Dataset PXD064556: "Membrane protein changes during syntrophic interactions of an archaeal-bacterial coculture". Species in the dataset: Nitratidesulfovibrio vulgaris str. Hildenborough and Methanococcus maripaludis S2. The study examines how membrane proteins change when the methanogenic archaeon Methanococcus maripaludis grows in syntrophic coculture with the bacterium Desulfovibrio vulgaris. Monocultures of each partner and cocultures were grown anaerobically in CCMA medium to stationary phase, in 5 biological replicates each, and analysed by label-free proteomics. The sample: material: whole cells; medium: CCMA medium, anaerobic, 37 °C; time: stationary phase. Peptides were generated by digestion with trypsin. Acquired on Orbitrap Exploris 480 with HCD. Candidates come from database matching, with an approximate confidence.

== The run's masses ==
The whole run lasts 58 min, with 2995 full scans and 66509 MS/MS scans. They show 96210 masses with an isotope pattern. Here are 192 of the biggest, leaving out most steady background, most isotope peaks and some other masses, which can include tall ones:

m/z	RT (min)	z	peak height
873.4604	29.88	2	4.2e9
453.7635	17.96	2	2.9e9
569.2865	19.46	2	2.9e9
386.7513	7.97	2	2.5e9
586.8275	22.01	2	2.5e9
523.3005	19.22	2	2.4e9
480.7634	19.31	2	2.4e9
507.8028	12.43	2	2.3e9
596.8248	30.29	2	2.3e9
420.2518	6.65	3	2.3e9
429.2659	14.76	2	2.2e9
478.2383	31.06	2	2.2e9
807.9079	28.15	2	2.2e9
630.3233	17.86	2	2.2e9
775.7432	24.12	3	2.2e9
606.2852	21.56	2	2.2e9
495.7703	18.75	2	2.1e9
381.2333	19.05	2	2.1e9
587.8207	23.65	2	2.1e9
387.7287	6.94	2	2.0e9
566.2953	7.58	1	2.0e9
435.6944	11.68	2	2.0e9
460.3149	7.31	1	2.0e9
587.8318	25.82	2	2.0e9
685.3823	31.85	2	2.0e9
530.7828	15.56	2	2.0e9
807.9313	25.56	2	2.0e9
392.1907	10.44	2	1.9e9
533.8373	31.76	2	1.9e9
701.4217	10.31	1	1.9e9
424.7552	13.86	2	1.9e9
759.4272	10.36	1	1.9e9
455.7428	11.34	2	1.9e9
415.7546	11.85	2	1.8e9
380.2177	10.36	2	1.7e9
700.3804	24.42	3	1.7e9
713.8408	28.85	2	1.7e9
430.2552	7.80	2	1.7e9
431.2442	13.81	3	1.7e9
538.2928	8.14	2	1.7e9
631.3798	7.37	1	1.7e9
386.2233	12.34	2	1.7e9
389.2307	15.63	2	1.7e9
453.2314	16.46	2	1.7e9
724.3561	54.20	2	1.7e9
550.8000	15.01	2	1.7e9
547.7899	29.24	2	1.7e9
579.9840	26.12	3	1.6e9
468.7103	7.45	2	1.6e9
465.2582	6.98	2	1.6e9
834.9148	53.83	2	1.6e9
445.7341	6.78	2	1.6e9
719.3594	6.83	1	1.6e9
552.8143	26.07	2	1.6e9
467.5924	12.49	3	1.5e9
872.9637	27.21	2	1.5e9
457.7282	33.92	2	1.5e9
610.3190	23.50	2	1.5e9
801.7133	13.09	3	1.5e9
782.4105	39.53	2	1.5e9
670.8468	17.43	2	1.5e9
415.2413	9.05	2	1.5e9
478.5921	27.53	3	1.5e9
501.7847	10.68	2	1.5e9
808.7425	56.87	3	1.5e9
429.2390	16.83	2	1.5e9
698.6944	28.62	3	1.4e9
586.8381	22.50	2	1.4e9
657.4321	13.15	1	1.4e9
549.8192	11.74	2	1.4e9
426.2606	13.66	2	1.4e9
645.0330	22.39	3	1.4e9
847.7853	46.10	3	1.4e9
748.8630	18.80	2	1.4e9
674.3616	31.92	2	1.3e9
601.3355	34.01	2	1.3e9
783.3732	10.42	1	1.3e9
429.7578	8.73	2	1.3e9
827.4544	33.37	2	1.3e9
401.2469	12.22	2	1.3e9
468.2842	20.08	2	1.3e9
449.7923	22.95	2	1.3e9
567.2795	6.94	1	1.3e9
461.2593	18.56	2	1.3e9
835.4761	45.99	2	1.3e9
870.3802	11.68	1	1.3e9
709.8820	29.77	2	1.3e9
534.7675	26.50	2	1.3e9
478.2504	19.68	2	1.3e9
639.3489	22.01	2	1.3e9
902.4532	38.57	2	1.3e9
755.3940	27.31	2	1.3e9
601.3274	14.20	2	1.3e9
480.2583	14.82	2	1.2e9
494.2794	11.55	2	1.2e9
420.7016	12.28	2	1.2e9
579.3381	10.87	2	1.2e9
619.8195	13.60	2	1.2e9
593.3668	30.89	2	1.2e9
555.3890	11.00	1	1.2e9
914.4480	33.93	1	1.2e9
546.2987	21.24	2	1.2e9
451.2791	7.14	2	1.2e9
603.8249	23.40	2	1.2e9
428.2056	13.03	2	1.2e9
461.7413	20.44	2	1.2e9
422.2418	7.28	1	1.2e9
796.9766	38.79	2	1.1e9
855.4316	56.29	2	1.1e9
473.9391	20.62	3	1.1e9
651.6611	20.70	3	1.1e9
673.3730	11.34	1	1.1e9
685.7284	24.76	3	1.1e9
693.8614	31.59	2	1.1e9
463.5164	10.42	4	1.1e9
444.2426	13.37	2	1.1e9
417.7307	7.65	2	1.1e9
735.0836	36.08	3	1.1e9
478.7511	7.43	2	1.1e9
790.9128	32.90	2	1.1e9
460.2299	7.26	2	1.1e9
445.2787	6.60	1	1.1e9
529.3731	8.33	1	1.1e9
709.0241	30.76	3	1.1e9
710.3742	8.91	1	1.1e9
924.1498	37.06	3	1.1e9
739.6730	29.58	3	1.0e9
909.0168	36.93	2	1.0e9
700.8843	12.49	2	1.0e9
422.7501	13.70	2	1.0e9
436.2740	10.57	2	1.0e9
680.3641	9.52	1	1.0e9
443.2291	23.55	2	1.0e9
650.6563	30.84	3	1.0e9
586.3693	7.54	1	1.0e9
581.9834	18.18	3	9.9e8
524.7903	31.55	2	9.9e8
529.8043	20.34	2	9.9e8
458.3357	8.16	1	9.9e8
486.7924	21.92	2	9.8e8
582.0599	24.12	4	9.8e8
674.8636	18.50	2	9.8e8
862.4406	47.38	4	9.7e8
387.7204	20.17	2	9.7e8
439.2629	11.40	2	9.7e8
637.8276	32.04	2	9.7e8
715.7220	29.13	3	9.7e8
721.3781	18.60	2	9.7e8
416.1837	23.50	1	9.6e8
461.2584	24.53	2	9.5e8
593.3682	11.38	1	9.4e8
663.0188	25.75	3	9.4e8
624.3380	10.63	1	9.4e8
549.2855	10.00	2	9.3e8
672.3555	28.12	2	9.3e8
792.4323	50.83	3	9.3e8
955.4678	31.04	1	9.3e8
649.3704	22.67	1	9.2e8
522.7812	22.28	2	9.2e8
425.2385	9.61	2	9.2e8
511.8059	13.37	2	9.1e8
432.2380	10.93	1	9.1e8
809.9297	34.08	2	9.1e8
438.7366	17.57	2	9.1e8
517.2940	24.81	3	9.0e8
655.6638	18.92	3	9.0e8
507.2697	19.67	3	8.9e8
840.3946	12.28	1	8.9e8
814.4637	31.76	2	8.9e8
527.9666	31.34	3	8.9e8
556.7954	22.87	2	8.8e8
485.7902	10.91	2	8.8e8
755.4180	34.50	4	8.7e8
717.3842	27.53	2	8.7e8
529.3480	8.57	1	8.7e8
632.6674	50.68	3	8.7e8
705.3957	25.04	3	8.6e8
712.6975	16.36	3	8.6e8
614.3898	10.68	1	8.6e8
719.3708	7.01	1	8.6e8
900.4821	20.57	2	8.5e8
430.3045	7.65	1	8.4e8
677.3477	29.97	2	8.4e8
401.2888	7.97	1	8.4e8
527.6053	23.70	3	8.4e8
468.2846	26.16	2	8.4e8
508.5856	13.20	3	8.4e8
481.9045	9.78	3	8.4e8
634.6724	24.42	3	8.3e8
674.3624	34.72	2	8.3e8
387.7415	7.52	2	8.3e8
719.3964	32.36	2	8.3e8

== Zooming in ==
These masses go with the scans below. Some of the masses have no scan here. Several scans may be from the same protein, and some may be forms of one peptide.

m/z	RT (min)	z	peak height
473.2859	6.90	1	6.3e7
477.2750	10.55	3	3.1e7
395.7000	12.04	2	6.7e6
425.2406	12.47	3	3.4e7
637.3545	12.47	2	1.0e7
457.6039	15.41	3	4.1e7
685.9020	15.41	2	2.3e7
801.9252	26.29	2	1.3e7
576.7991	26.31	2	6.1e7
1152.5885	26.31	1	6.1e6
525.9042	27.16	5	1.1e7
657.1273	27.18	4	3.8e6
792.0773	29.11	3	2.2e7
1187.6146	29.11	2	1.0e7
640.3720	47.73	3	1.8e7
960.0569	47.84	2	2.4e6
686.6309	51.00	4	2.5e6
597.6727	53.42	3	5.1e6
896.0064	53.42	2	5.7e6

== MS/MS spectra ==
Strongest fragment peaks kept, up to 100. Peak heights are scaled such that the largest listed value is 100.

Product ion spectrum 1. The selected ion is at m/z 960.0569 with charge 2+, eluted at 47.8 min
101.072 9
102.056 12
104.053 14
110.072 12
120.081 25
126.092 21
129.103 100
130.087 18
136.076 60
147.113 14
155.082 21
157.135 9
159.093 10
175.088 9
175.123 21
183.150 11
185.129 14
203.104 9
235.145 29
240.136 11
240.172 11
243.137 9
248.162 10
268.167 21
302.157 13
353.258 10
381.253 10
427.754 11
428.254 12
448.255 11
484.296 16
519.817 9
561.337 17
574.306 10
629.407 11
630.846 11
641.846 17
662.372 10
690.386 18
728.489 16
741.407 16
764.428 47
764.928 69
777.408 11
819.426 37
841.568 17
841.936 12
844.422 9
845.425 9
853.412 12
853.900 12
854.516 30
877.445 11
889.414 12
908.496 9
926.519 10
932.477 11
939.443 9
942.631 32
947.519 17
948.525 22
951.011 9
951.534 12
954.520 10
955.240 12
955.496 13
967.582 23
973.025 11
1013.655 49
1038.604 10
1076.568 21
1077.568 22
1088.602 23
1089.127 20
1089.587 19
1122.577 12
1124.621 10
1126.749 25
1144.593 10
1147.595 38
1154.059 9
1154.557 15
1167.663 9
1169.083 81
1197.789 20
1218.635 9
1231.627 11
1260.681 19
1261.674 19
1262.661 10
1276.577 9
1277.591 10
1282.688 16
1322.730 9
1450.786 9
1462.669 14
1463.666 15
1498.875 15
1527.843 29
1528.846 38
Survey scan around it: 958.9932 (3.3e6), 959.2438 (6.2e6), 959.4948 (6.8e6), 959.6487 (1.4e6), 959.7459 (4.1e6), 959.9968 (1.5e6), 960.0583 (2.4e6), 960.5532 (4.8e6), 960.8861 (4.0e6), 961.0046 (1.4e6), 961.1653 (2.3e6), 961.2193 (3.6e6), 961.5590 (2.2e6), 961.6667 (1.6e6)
Possible sequences:
#1 KLVQQTIDAFITAIETK 0.90
Identified fragments:
101.07 immonium Q
102.06 immonium E
120.08 immonium F
129.10 y1-H2O
130.09 y1-NH3
147.11 y1
248.16 y2
662.37 y6
926.52 b8
951.53 precursor-NH3++
1322.73 y12
1450.79 y13
Looks chimeric with: TTGNDLEERMESVKDALESSIPGIIAEKEEISSVR [z=4] - b2 203.10, y4 448.26, y5 561.34, y6 690.39, y7 819.43, y8 947.52, y9 1076.57, y10 1147.60, y11 1260.68, y14 1527.84

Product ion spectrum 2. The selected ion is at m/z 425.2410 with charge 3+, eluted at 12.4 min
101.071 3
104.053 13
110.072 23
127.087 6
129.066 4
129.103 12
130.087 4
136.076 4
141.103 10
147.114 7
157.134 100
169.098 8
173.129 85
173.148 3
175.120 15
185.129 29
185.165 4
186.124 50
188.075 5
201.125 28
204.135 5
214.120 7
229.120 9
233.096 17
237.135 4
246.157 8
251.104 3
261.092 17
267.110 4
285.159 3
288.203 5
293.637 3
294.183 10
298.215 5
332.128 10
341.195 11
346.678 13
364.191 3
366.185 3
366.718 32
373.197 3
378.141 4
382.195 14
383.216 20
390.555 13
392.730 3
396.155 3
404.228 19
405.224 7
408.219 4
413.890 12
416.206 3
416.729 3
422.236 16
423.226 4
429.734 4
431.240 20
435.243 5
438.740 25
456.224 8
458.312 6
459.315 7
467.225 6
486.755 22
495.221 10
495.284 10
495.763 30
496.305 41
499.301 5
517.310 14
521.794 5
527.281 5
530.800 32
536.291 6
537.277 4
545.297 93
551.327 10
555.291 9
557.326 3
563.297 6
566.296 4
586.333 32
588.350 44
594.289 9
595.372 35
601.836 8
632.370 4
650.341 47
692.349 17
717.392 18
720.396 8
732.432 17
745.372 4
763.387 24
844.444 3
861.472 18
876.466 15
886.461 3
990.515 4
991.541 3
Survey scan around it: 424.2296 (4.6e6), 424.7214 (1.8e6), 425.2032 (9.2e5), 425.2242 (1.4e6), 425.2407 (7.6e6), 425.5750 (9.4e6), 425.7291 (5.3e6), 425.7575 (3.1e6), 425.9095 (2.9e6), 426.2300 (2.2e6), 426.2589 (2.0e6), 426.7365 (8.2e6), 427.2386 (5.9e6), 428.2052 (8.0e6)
Possible sequences:
#1 AIVEEHVLHAR 0.99
Identified fragments:
110.07 immonium H
157.13 a2
175.12 y1
185.13 b2
246.16 y2
366.72 y6++
378.14 int EEH-H2O
383.22 y3
396.16 int EEH
422.24 y7-H2O++
431.24 y7++
486.76 y8-H2O++
495.22 int VEEH
495.76 y8++
496.31 y4
536.29 y9-H2O++
545.30 y9++
595.37 y5
601.84 y10++
732.43 y6
844.44 y7-NH3
861.47 y7
990.52 y8

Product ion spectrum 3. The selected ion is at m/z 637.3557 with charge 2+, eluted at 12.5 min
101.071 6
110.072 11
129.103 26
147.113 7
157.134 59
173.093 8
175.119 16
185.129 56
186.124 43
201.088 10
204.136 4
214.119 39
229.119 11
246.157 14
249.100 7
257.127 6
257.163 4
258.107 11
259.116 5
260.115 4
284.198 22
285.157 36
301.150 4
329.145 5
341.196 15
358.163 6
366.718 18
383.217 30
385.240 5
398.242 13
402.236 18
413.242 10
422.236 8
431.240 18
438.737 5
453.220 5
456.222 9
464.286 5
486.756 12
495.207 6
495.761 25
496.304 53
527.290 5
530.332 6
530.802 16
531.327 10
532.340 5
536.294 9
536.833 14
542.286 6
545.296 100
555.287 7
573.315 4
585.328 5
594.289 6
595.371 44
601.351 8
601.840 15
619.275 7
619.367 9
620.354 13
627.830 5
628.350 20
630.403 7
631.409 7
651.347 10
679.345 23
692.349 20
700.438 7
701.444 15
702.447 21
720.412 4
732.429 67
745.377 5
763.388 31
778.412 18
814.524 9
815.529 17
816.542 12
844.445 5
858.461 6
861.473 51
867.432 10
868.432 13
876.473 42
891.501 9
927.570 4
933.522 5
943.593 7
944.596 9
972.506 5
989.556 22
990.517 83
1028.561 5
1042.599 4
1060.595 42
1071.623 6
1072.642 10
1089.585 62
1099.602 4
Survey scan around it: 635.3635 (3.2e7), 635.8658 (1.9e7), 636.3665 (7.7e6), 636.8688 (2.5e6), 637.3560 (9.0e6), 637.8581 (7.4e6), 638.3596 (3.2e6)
The same neutral mass as scan 2, at another charge and at about the same time. The peaks in common include scan 2's y6, y6++, y7, y7++, y8, y8++, y9++ and y10++.
Possible sequences:
#1 AIVEEHVLHAR 0.99
Identified fragments:
110.07 immonium H
157.13 a2
175.12 y1
185.13 b2
229.12 int VE
246.16 y2
284.20 b3
358.16 int VEE
366.72 y6++
383.22 y3
413.24 b4
422.24 y7-H2O++
431.24 y7++
486.76 y8-H2O++
495.76 y8++
496.30 y4
536.29 y9-H2O++
542.29 b5
545.30 y9++
595.37 y5
601.84 y10++
628.35 precursor-H2O++
651.35 a6
679.35 b6
732.43 y6
778.41 b7
844.45 y7-NH3
861.47 y7
891.50 b8
972.51 y8-H2O
990.52 y8
1028.56 b9
1089.59 y9
1099.60 b10

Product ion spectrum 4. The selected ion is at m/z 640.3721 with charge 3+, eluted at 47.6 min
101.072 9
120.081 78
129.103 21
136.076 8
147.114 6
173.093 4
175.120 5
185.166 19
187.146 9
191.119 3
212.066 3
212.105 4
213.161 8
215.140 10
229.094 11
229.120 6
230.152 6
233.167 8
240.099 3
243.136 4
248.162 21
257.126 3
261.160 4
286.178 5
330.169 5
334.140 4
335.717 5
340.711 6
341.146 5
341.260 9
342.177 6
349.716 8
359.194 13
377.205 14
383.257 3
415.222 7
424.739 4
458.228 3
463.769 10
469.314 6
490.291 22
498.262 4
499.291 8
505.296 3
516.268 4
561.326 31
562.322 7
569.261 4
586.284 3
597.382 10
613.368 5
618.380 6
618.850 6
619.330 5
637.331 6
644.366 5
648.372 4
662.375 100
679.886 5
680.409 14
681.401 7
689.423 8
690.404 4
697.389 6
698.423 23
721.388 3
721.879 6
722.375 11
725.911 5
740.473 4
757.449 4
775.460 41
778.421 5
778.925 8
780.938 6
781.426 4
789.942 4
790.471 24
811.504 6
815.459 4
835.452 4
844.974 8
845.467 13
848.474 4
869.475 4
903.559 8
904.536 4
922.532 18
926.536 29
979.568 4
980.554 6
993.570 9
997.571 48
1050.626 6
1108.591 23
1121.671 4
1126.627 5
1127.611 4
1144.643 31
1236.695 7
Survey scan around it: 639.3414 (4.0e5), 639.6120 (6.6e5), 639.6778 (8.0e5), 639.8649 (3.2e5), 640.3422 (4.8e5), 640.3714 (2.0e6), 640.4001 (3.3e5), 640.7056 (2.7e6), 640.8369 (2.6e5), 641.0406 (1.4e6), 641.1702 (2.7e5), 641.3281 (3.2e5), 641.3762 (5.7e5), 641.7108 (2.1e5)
Same neutral mass as scan 1, at another charge and at about the same time. Recurring here: scan 1's b8, y1, y2 and y6.
Possible sequences:
#1 KLVQQTIDAFITAIETK 0.99
Identified fragments:
101.07 immonium Q
120.08 immonium F
129.10 y1-H2O
147.11 y1
173.09 int TA
185.17 int LV-CO
187.15 int TI-CO
213.16 int LV
215.14 int TI
229.12 int ID
230.15 y2-H2O
233.17 int FI-CO
243.14 int IE
248.16 y2
257.13 int QQ
261.16 int FI
286.18 int ITA
330.17 int TID
334.14 int DAF
340.71 b6-H2O++
341.26 b3
349.72 b6++
359.19 y3-H2O
377.21 y3
415.22 int TAIE
458.23 int QTID
463.77 b8++
469.31 b4
490.29 y4
499.29 b9++
561.33 y5
597.38 b5
644.37 y6-H2O
662.38 y6
679.89 b12++
680.41 b6-H2O
681.40 b6-NH3
698.42 b6
757.45 y7-H2O
775.46 y7
781.43 y14-NH3++
811.50 b7
922.53 y8
926.54 b8
979.57 b9-H2O
980.55 b9-NH3
993.57 y9
997.57 b9
1108.59 y10
1126.63 b10-H2O
1127.61 b10-NH3
1144.64 b10

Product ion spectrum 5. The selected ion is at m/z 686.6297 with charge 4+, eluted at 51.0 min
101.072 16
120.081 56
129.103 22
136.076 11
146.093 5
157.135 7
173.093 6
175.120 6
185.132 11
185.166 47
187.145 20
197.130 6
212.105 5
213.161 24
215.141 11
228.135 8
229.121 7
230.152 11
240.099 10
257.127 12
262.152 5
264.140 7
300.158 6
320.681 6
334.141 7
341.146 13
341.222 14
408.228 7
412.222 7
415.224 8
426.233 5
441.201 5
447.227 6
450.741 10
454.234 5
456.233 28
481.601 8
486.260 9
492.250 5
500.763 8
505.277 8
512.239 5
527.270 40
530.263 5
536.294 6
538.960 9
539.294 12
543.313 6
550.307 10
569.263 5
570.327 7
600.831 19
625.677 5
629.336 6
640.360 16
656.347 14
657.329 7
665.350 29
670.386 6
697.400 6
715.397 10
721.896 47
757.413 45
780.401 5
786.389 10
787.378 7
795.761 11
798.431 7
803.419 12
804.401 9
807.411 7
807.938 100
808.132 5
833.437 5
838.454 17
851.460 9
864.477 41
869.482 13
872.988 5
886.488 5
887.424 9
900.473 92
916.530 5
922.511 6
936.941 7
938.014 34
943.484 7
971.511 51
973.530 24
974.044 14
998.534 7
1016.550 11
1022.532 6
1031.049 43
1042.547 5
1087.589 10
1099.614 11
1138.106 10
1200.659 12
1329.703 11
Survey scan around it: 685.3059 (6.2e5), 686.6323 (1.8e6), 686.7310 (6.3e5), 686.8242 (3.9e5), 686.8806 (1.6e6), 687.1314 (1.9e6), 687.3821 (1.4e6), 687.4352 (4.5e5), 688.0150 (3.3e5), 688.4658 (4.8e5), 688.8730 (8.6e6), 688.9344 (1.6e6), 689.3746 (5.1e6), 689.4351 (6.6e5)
Possible sequences:
#1 LVQQTIDAFITAIETKAPYLAGHSR 0.99
Identified fragments:
101.07 immonium Q
120.08 immonium F
136.08 immonium Y
173.09 int TA
175.12 y1
185.17 a2
187.15 int TI-CO
197.13 int TI-H2O
213.16 b2
215.14 int TI
228.14 int VQ
229.12 int ID
230.15 int TK
257.13 int QQ
262.15 y2
264.14 y5++
300.16 int IDA
320.68 y6++
334.14 int DAF
341.22 b3
415.22 int TAIE
447.23 int IDAF
450.74 y8++
456.23 y4
481.60 y13+++
486.26 y9++
505.28 y14+++
527.27 y5
538.96 y15+++
539.29 y15+++ isotope
550.31 y10++
570.33 b5
600.83 y11++
625.68 y17+++
640.36 y6
656.35 y12-H2O++
665.35 y12++
721.90 y13++
757.41 y14++
786.39 y7-NH3
798.43 b7
803.42 y7
807.94 y15++
851.46 b8-H2O
864.48 y16++
869.48 b8
900.47 y8
922.51 b17++
938.01 y17++
971.51 y9
973.53 y18++
998.53 b9-H2O
1016.55 b9
1022.53 y19-NH3++
1031.05 y19++
1087.59 y20++
1099.61 y10
1138.11 y21++
1200.66 y11
1329.70 y12

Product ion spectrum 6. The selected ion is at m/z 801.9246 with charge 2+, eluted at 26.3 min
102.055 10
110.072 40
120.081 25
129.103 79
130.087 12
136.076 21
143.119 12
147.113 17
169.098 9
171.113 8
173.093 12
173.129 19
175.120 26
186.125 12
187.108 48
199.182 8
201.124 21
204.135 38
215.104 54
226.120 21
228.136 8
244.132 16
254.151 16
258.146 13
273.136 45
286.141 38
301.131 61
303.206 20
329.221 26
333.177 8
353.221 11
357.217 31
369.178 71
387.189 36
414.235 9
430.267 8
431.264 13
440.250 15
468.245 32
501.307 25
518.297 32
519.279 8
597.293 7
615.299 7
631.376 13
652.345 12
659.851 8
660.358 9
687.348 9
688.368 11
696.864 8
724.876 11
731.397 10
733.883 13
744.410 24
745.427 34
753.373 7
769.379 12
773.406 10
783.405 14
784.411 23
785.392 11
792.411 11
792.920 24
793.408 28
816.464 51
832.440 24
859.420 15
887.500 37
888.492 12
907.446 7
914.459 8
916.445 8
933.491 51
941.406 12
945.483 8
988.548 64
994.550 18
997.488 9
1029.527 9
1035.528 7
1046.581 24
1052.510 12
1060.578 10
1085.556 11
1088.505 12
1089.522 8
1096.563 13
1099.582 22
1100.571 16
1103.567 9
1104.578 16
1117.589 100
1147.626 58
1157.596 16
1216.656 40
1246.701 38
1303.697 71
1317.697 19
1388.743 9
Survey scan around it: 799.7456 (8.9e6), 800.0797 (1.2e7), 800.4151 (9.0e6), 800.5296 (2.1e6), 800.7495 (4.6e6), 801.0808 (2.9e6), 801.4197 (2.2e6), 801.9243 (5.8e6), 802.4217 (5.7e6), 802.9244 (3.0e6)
Possible sequences:
#1 DVATVETAANLSQVGK 0.99
Identified fragments:
102.06 immonium E
129.10 y1-H2O
130.09 y1-NH3
143.12 int VA-CO
147.11 y1
171.11 int VA
173.09 int AT
173.13 int TV-CO
186.13 y2-H2O
187.11 a2
201.12 int TV
204.14 y2
215.10 b2
228.14 int NL
258.15 a3
286.14 b3
303.21 y3
369.18 b4-H2O
387.19 b4
414.24 y4-NH3
431.26 y4
468.25 b5-H2O
518.30 y5
597.29 b6-H2O
615.30 b6
631.38 y6
744.41 y15++
745.43 y7
769.38 b8-H2O
792.92 precursor-H2O++
793.41 precursor-NH3++
816.46 y8
887.50 y9
988.55 y10
1085.56 b11
1099.58 y11-H2O
1100.57 y11-NH3
1117.59 y11
1216.66 y12
1317.70 y13
1388.74 y14
Looks chimeric with: VSGIVTLTTTEPTGVK [z=2] - b3 244.13, b4 357.22, y5 501.31, y7 731.40, y8 832.44, y9 933.49, y10 1046.58, y11 1147.63, y12 1246.70

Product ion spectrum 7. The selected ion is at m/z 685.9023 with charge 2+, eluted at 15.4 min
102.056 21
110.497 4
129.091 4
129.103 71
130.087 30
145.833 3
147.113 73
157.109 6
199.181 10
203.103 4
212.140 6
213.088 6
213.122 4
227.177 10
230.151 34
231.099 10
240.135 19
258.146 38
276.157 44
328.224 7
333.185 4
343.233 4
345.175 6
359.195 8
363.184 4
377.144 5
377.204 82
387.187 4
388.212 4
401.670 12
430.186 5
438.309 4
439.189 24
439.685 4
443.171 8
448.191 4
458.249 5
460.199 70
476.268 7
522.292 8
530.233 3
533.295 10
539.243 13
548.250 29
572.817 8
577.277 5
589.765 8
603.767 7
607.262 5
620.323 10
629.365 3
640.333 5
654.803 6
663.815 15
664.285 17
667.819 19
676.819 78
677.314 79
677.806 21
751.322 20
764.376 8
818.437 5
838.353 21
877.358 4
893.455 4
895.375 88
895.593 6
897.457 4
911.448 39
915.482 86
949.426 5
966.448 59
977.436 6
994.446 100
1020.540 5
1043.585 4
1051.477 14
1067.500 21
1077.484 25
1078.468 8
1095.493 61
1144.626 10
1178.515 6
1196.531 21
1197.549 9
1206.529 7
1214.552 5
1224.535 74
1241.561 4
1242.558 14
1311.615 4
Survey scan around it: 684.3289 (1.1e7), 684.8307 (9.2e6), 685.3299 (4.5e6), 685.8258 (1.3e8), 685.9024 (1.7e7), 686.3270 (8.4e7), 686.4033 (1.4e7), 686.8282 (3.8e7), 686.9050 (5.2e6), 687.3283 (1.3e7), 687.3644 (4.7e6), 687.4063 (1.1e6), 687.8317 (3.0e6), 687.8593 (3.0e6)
Possible sequences:
#1 LLTKPGALTAEEK 0.99
Identified fragments:
102.06 immonium E
129.10 y1-H2O
130.09 y1-NH3
147.11 y1
199.18 a2
227.18 b2
258.15 y2-H2O
276.16 y2
328.22 b3
343.23 int LTK
387.19 y3-H2O
438.31 b4-H2O
458.25 y9++
522.29 y10++
572.82 y11++
629.37 y12++
818.44 y8
915.48 y9
1043.59 y10
1144.63 y11
Looks chimeric with: RGMDFGSSGVTEK [z=2] - b3 345.18, y3 377.20, b4 460.20, y5 533.30, y6 620.32, b7 751.32, b8 838.35, b9 895.38, y9 911.45, b10 994.45, b11 1095.49, b12 1224.54

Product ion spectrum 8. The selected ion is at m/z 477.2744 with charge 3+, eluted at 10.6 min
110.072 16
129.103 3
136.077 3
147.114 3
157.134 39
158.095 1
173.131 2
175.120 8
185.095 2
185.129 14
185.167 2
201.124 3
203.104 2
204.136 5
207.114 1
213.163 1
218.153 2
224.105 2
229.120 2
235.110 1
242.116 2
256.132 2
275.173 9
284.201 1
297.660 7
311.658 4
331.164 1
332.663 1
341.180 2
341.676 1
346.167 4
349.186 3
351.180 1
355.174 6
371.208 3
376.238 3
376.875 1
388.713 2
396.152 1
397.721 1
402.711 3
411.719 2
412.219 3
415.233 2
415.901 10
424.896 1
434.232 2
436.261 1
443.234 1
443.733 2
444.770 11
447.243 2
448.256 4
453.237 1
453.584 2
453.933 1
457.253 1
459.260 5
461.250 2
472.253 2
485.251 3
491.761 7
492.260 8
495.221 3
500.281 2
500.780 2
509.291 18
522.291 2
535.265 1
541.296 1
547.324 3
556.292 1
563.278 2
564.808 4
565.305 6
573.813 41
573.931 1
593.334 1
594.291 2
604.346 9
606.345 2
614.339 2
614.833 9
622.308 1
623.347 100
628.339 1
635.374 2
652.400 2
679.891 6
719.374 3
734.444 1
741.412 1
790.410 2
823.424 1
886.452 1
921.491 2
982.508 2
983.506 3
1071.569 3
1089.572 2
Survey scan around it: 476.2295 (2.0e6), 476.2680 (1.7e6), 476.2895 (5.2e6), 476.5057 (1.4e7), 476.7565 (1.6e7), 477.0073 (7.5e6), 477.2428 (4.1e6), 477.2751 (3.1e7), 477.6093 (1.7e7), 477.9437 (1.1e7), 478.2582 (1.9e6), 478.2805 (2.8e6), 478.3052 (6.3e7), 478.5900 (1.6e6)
Compared with scan 2, the neutral mass is about 156.10 Da heavier. Recurring here: scan 2's b2 and y1. Moved by the same mass, divided by the ion's charge: scan 2's y4 to 652.40 (y5 here), y6++ to 444.77 (y7++ here), y7++ to 509.29 (y8++ here), y8++ to 573.81 (y9++ here), y9++ to 623.35 (y10++ here).
Possible sequences:
#1 AIVEEHVLHARR 0.99
Identified fragments:
110.07 immonium H
157.13 a2
158.10 y1-NH3
175.12 y1
185.13 b2
185.17 int IV-CO
201.12 int VE-CO
213.16 int IV
229.12 int VE
284.20 b3
376.24 y6++
396.15 int EEH
415.90 y10+++
436.26 y7-NH3++
444.77 y7++
495.22 int VEEH
500.28 y8-H2O++
500.78 y8-NH3++
509.29 y8++
522.29 y4-NH3
541.30 b10-H2O++
564.81 y9-H2O++
565.31 y9-NH3++
573.81 y9++
614.34 y10-H2O++
614.83 y10-NH3++
623.35 y10++
635.37 y5-NH3
652.40 y5
679.89 y11++
734.44 y6-NH3
Looks chimeric with: ARQEHSLVPSGHGVVSSR [z=4] - y3 349.19, y4 448.26, b4 485.25, y5 547.32, y6 604.35, b5 622.31, b8 921.49, y10 982.51

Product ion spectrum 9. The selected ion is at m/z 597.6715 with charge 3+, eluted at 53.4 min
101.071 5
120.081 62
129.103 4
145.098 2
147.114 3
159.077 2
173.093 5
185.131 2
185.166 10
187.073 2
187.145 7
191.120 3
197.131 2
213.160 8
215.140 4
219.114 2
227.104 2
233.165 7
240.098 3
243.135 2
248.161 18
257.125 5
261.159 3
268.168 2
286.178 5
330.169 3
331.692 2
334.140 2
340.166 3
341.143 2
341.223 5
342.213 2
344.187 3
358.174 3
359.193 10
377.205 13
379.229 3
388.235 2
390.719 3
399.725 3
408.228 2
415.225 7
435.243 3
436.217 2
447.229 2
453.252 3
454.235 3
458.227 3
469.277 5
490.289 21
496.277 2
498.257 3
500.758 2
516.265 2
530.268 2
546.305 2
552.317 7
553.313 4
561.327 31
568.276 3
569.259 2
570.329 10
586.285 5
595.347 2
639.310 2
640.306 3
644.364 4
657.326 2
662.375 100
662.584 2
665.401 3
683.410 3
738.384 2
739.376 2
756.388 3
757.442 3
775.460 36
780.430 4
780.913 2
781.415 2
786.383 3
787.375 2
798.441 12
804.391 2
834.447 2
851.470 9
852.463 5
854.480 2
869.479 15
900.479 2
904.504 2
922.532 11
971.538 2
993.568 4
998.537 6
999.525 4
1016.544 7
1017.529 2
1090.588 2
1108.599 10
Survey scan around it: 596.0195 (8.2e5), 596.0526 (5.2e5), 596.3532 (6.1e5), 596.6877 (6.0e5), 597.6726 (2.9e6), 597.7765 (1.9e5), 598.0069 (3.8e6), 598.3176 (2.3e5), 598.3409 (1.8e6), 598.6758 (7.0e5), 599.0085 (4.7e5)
Against scan 4, the neutral mass is about 128.10 Da lighter. Shared peaks include that scan's y3, y4, y5, y6, y7, y8, y9 and y10. Shifted by that mass: scan 4's b3 to 213.16 (b2 here), b5 to 469.28 (b4 here), b6 to 570.33 (b5 here), b7 to 683.41 (b6 here), b8 to 798.44 (b7 here).
Possible sequences:
#1 LVQQTIDAFITAIETK 0.99
Identified fragments:
101.07 immonium Q
120.08 immonium F
129.10 y1-H2O
145.10 int TA-CO
147.11 y1
159.08 int DA-CO
173.09 int TA
185.13 int AI
185.17 a2
187.07 int DA
187.15 int TI-CO
191.12 int AF-CO
197.13 int TI-H2O
213.16 b2
215.14 int TI
219.11 int AF
233.17 int FI-CO
243.14 int IE
248.16 y2
257.13 int QQ
261.16 int FI
268.17 int ITA-H2O
286.18 int ITA
330.17 int TID
331.69 y6++
334.14 int DAF
340.17 int QQT-H2O
341.22 b3
358.17 int QQT
359.19 y3-H2O
377.21 y3
379.23 y7-H2O++
388.24 y7++
447.23 int IDAF
453.25 y8-NH3++
458.23 int QTID
469.28 b4
490.29 y4
552.32 b5-H2O
561.33 y5
570.33 b5
644.36 y6-H2O
662.38 y6
665.40 b6-H2O
683.41 b6
757.44 y7-H2O
775.46 y7
780.43 b7-H2O
780.91 y14-H2O++
781.42 b7-NH3
798.44 b7
851.47 b8-H2O
869.48 b8
922.53 y8
993.57 y9
998.54 b9-H2O
999.53 b9-NH3
1016.54 b9
1090.59 y10-H2O
1108.60 y10

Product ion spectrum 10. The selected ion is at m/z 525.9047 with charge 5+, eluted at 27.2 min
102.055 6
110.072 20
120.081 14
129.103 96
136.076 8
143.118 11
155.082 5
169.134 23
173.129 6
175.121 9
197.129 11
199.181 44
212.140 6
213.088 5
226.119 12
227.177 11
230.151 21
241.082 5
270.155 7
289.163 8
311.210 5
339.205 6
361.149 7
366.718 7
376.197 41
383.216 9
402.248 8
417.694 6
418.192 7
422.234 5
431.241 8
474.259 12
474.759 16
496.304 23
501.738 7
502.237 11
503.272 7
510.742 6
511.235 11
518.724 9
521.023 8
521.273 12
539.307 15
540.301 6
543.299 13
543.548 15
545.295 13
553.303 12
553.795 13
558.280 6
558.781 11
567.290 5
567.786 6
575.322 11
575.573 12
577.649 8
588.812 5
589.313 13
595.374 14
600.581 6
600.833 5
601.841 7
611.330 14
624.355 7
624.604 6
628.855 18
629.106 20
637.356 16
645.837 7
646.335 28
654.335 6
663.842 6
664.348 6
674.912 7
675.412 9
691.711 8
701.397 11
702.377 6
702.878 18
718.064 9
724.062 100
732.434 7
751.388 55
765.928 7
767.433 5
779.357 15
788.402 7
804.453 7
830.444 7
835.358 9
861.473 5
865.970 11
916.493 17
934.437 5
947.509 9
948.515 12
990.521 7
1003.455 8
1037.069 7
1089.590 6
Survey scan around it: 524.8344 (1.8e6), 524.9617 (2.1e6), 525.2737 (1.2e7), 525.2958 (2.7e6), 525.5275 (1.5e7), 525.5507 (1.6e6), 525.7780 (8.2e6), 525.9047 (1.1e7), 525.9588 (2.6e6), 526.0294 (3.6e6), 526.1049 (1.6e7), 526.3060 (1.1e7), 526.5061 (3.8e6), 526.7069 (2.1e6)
Relative to scan 2, this peptide measures about 1351.79 Da heavier. The peaks in common include that scan's y5, y6, y6++, y7, y7++, y8, y9++ and y10++.
Possible sequences:
#1 LLTKPGALTAEEKAIVEEHVLHAR 0.99
Identified fragments:
102.06 immonium E
110.07 immonium H
175.12 y1
199.18 a2
226.12 int PGA
227.18 b2
339.21 int PGAL
366.72 y6++
383.22 y3
422.23 y7-H2O++
431.24 y7++
496.30 y4
545.30 y9++
577.65 y15+++
595.37 y5
601.84 y10++
611.33 y16+++
628.86 y11-NH3++
637.36 y11++
691.71 y19+++
701.40 y12++
724.06 y20+++
732.43 y6
765.93 y13++
830.44 y14++
861.47 y7
865.97 y15++
916.49 y16++
990.52 y8
1037.07 y19++
1089.59 y9
Looks chimeric with: QEADTHGLVSLPVPDHLGGR [z=4] - y3 289.16, y4 402.25, y5 539.31, y6 654.34, y7 751.39, y9 947.51

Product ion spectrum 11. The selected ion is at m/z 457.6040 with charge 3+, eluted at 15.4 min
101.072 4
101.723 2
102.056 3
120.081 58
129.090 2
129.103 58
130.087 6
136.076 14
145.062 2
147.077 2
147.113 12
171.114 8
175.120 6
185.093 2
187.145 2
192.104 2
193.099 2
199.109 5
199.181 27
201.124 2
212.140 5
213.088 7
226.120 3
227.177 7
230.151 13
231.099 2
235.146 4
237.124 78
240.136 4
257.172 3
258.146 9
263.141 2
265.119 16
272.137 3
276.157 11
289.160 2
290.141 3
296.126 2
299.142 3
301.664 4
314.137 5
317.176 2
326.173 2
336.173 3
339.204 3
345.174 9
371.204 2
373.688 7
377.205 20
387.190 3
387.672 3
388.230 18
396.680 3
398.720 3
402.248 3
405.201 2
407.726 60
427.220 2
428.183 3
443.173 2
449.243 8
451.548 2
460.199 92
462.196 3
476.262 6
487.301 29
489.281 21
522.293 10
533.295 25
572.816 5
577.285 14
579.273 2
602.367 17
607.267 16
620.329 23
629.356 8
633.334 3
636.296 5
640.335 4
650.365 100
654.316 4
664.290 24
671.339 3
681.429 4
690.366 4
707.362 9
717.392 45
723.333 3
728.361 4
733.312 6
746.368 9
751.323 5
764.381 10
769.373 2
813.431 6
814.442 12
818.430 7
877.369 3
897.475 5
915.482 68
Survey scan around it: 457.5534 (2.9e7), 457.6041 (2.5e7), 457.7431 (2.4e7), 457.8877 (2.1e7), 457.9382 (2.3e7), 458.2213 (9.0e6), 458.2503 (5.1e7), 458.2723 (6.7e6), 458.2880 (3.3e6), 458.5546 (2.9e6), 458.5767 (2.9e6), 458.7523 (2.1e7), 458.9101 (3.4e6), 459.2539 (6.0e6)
The same neutral mass as scan 7, in a different charge state and at about the same time. Shared peaks include scan 7's b2, y1, y2, y8, y9, y10++, y11++ and y12++.
Possible sequences:
#1 LLTKPGALTAEEK 0.99
Identified fragments:
102.06 immonium E
129.10 y1-H2O
130.09 y1-NH3
147.11 y1
199.18 a2
227.18 b2
258.15 y2-H2O
276.16 y2
387.19 y3-H2O
405.20 y3
449.24 y9-H2O++
522.29 y10++
572.82 y11++
577.29 y5
629.36 y12++
681.43 b7
690.37 y6
818.43 y8
897.48 y9-H2O
915.48 y9
Looks chimeric with: RGMDFGSSGVTEK [z=3] - b3 345.17, y3 377.21, b4 460.20, y5 533.30, b5 607.27, y6 620.33, b6 664.29, y7 707.36, b7 751.32, y8 764.38

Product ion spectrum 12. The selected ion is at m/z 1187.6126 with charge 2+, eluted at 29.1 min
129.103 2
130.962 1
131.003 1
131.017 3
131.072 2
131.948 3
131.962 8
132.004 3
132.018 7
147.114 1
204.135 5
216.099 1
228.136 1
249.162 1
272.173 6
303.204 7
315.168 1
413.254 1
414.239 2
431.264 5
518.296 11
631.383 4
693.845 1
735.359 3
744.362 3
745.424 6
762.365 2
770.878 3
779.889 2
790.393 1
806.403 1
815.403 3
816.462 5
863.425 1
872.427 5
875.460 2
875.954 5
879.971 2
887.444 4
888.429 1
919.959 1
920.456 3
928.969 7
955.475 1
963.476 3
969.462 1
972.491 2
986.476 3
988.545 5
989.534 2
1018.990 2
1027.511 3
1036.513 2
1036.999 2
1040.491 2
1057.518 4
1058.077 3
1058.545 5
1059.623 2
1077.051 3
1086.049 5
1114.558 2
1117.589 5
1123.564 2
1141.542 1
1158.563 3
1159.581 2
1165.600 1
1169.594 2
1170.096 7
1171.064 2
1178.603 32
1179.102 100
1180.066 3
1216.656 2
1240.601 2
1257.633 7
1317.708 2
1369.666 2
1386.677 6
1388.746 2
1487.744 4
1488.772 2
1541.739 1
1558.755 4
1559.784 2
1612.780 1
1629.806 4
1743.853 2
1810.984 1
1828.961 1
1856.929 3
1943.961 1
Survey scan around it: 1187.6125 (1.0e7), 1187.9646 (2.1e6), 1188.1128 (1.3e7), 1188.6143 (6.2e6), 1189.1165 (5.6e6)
Against scan 6, this peptide measures about 771.38 Da heavier. Shared peaks include scan 6's y6, y7, y8, y10, y11, y12, y13 and y14. Moved by the same mass: scan 6's b2 to 986.48 (b9 here), b3 to 1057.52 (b10 here), b4 to 1158.56 (b11 here), b6 to 1386.68 (b13 here), b11 to 1856.93 (b18 here).
Possible sequences:
#1 QMGLGERDVATVETAANLSQVGK 0.99
Identified fragments:
129.10 y1-H2O
147.11 y1
204.14 y2
216.10 int SQ
228.14 int NL
303.20 y3
315.17 int NLS
413.25 y4-H2O
414.24 y4-NH3
431.26 y4
518.30 y5
631.38 y6
693.85 b13++
735.36 b14-H2O++
744.36 b14++
745.42 y7
770.88 b15-H2O++
779.89 b15++
806.40 b16-H2O++
815.40 b16++
816.46 y8
863.43 b17-H2O++
872.43 b17++
879.97 y17++
919.96 b18-H2O++
920.46 b18-NH3++
928.97 b18++
963.48 b19-H2O++
969.46 b9-NH3
972.49 b19++
986.48 b9
988.55 y10
1027.51 b20-H2O++
1036.51 b20++
1040.49 b10-NH3
1057.52 b10
1077.05 b21-H2O++
1086.05 b21++
1114.56 b22++
1117.59 y11
1141.54 b11-NH3
1158.56 b11
1178.60 precursor-H2O++
1179.10 precursor-NH3++
1216.66 y12
1240.60 b12-NH3
1257.63 b12
1317.71 y13
1386.68 b13
1388.75 y14
1541.74 b15-NH3
1558.76 b15
1612.78 b16-NH3
1629.81 b16
1743.85 b17
1856.93 b18
1943.96 b19

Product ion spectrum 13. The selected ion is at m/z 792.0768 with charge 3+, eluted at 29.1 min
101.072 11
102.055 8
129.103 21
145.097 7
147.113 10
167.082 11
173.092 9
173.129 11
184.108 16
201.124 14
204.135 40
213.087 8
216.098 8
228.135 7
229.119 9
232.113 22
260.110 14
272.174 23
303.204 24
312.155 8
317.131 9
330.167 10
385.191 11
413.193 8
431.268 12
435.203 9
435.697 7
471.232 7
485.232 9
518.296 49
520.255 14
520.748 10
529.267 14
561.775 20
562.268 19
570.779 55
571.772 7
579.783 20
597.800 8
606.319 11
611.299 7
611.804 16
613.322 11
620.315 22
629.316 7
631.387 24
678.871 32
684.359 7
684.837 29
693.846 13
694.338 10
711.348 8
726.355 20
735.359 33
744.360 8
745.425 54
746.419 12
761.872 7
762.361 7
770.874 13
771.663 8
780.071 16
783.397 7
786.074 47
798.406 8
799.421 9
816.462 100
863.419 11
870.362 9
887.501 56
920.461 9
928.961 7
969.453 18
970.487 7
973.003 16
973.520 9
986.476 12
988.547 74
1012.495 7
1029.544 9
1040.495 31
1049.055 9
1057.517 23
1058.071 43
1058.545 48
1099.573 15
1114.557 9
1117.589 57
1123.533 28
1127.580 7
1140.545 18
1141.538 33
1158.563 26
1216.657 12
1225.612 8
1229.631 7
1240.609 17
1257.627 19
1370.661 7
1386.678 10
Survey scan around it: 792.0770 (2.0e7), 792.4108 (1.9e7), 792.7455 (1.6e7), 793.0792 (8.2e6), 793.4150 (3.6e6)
Same neutral mass as scan 12, at another charge and at about the same time. Shared peaks include that scan's y4, y5, y6, y7, y8, y10, y11 and y12.
Possible sequences:
#1 QMGLGERDVATVETAANLSQVGK 0.99
Identified fragments:
101.07 a1
102.06 immonium E
129.10 y1-H2O
145.10 int AT-CO
147.11 y1
173.09 int AT
173.13 int TV-CO
201.12 int TV
204.14 y2
216.10 int SQ
228.14 int NL
229.12 int VE
232.11 a2
260.11 b2
303.20 y3
312.16 int TVE-H2O
317.13 b3
330.17 int TVE
413.19 b4-NH3
431.27 y4
435.20 b8-H2O++
435.70 b8-NH3++
485.23 b9-NH3++
518.30 y5
520.26 b10-H2O++
520.75 b10-NH3++
529.27 b10++
570.78 b11-H2O++
579.78 b11++
620.32 b12-H2O++
629.32 b12++
631.39 y6
684.84 b13-H2O++
693.85 b13++
735.36 b14-H2O++
744.36 b14++
745.43 y7
770.87 b15-H2O++
786.07 precursor-H2O+++
799.42 y8-NH3
816.46 y8
863.42 b17-H2O++
887.50 y9
920.46 b18-NH3++
928.96 b18++
969.45 b9-NH3
973.00 y19++
986.48 b9
988.55 y10
1029.54 y20++
1040.50 b10-NH3
1049.06 y21-H2O++
1057.52 b10
1058.07 y21++
1099.57 y11-H2O
1114.56 b22++
1117.59 y11
1140.55 b11-H2O
1141.54 b11-NH3
1158.56 b11
1216.66 y12
1229.63 a12
1240.61 b12-NH3
1257.63 b12
1386.68 b13

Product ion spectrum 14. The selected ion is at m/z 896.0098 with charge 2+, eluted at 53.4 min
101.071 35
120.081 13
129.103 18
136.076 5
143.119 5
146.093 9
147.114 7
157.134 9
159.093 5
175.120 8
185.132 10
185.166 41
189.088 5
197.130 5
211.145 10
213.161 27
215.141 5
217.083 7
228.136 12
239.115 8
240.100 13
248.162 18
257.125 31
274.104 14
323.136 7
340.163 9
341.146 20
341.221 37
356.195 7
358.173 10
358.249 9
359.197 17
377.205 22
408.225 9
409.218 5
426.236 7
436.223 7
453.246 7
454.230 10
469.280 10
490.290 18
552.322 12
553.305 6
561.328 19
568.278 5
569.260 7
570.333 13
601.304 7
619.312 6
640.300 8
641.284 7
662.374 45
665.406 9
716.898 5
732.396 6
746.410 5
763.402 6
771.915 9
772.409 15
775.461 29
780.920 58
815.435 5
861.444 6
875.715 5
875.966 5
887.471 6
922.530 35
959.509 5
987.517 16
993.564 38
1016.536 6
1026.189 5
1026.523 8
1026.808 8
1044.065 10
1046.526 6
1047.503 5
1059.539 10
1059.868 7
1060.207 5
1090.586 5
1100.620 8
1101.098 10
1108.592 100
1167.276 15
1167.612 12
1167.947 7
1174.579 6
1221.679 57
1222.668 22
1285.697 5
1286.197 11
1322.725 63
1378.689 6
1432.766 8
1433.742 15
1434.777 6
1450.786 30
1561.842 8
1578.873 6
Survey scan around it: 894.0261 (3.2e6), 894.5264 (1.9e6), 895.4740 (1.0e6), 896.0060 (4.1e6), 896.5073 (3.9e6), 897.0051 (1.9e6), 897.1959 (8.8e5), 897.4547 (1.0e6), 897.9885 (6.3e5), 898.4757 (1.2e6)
Same neutral mass as scan 9, at another charge and at about the same time. Shared peaks include that scan's y3, y4, y5, y6, y7, y8, y9 and y10.
Possible sequences:
#1 LVQQTIDAFITAIETK 0.99
Identified fragments:
101.07 immonium Q
120.08 immonium F
129.10 y1-H2O
147.11 y1
185.17 a2
197.13 int TI-H2O
213.16 b2
215.14 int TI
228.14 int VQ
248.16 y2
257.13 int QQ
340.16 int QQT-H2O
341.22 b3
356.20 int VQQ
358.17 int QQT
359.20 y3-H2O
377.21 y3
469.28 b4
490.29 y4
552.32 b5-H2O
553.31 b5-NH3
561.33 y5
570.33 b5
662.37 y6
665.41 b6-H2O
716.90 y13-H2O++
775.46 y7
780.92 y14-H2O++
922.53 y8
993.56 y9
1090.59 y10-H2O
1108.59 y10
1221.68 y11
1322.73 y12
1432.77 y13-H2O
1450.79 y13

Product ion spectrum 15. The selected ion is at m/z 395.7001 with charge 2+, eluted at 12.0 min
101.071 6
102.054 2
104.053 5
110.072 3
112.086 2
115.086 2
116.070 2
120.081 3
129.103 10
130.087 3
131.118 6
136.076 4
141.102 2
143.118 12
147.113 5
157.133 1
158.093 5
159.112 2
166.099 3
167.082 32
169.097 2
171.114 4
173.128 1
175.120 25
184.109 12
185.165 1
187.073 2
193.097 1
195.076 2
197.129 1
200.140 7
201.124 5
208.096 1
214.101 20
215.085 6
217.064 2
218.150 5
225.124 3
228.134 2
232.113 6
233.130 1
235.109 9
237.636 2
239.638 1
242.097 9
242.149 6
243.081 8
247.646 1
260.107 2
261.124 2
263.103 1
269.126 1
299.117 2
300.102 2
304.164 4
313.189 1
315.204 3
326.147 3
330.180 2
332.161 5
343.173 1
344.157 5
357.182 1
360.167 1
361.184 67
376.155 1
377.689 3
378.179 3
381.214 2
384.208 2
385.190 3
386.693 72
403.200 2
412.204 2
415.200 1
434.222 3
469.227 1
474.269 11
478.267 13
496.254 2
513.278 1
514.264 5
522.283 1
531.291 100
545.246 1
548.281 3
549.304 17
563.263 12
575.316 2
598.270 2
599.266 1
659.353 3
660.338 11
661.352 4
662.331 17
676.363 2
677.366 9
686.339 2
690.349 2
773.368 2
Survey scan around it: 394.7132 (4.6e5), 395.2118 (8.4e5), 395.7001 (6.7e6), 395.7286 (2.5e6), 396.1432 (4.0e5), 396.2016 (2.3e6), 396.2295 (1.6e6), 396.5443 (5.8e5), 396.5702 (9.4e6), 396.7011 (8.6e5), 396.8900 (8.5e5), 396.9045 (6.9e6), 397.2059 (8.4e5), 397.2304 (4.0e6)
Possible sequences:
#1 QMGLGER 0.99
Identified fragments:
101.07 a1
102.05 immonium E
104.05 immonium M
112.09 immonium R-NH3
143.12 int GL-CO
158.09 y1-NH3
171.11 int GL
175.12 y1
187.07 int GE
228.13 int GLG
232.11 a2
237.64 y4++
242.10 b2-H2O
243.08 b2-NH3
260.11 b2
299.12 b3-H2O
300.10 b3-NH3
304.16 y2
343.17 y3-H2O
344.16 y3-NH3
361.18 y3
386.69 precursor-H2O++
412.20 b4-H2O
469.23 b5-H2O
474.27 y4
513.28 y5-H2O
514.26 y5-NH3
531.29 y5
598.27 b6-H2O
662.33 y6

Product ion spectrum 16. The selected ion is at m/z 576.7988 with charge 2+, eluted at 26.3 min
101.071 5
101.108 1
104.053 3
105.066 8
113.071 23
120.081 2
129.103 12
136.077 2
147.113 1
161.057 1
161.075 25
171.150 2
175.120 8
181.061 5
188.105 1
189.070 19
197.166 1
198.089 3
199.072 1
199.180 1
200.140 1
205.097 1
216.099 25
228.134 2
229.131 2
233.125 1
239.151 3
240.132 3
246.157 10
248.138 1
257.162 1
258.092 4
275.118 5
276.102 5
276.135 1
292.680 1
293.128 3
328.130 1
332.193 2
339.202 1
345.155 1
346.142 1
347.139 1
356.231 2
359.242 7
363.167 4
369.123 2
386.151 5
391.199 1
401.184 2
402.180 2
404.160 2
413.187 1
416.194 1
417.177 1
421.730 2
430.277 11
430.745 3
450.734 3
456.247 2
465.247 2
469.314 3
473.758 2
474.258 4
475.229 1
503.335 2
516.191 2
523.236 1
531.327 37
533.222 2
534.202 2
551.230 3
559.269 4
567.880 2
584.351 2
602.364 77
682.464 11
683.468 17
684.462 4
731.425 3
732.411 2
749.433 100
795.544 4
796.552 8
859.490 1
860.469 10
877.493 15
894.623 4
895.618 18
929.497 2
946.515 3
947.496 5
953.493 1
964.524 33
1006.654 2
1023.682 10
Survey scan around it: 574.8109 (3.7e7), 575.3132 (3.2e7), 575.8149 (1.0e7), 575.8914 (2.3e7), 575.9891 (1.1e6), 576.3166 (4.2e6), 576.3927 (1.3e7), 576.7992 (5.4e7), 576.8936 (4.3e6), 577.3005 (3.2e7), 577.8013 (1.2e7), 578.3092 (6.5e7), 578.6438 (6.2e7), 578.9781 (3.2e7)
Possible sequences:
#1 GMSQFATAIAR 0.99
Identified fragments:
101.07 immonium Q
104.05 immonium M
120.08 immonium F
161.08 a2
175.12 y1
188.11 int SQ-CO
189.07 b2
198.09 int SQ-H2O
216.10 int SQ
229.13 y2-NH3
246.16 y2
248.14 int QF-CO
257.16 y5-H2O++
258.09 b3-H2O
276.10 b3
276.14 int QF
292.68 y6-H2O++
345.16 int SQF-H2O
347.14 int MSQ
359.24 y3
363.17 int SQF
386.15 b4-H2O
391.20 int FATA
404.16 b4
430.28 y4
473.76 y9-H2O++
523.24 a5
531.33 y5
533.22 b5-H2O
534.20 b5-NH3
551.23 b5
584.35 y6-H2O
602.36 y6
731.43 y7-H2O
732.41 y7-NH3
749.43 y7
860.47 y8-NH3
877.49 y8
946.52 y9-H2O
947.50 y9-NH3
964.52 y9
Looks chimeric with: KQVLPAIIIR [z=2] - b3 356.23, b4 469.31, y6 682.46, y7 795.54

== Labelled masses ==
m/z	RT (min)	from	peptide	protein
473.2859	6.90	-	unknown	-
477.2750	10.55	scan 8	AIVEEHVLHARR	HD domain/sensory box protein (Q72DA9)
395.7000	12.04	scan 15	QMGLGER	HD domain/sensory box protein (Q72DA9)
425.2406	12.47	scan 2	AIVEEHVLHAR	HD domain/sensory box protein (Q72DA9)
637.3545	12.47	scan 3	AIVEEHVLHAR	HD domain/sensory box protein (Q72DA9)
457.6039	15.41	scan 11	LLTKPGALTAEEK	HD domain/sensory box protein (Q72DA9)
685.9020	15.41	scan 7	LLTKPGALTAEEK	HD domain/sensory box protein (Q72DA9)
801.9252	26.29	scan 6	DVATVETAANLSQVGK	HD domain/sensory box protein (Q72DA9)
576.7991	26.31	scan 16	GMSQFATAIAR	HD domain/sensory box protein (Q72DA9)
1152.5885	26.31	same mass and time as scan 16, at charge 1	GMSQFATAIAR	HD domain/sensory box protein (Q72DA9)
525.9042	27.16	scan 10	LLTKPGALTAEEKAIVEEHVLHAR	HD domain/sensory box protein (Q72DA9)
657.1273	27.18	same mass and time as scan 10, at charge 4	LLTKPGALTAEEKAIVEEHVLHAR	HD domain/sensory box protein (Q72DA9)
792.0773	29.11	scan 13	QMGLGERDVATVETAANLSQVGK	HD domain/sensory box protein (Q72DA9)
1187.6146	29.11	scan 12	QMGLGERDVATVETAANLSQVGK	HD domain/sensory box protein (Q72DA9)
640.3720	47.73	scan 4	KLVQQTIDAFITAIETK	HD domain/sensory box protein (Q72DA9)
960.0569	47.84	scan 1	KLVQQTIDAFITAIETK	HD domain/sensory box protein (Q72DA9)
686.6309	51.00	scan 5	LVQQTIDAFITAIETKAPYLAGHSR	HD domain/sensory box protein (Q72DA9)
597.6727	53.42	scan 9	LVQQTIDAFITAIETK	HD domain/sensory box protein (Q72DA9)
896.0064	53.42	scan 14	LVQQTIDAFITAIETK	HD domain/sensory box protein (Q72DA9)

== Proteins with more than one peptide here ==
- Scans 1, 2, 3, 4, 5, 6, 7, 8, 9, 10, 11, 12, 13, 14, 15 and 16: 11 peptides of HD domain/sensory box protein (DVU_1020, Q72DA9, Nitratidesulfovibrio vulgaris). These scans cover residues 504-563 and 570-594 of its 701 residues.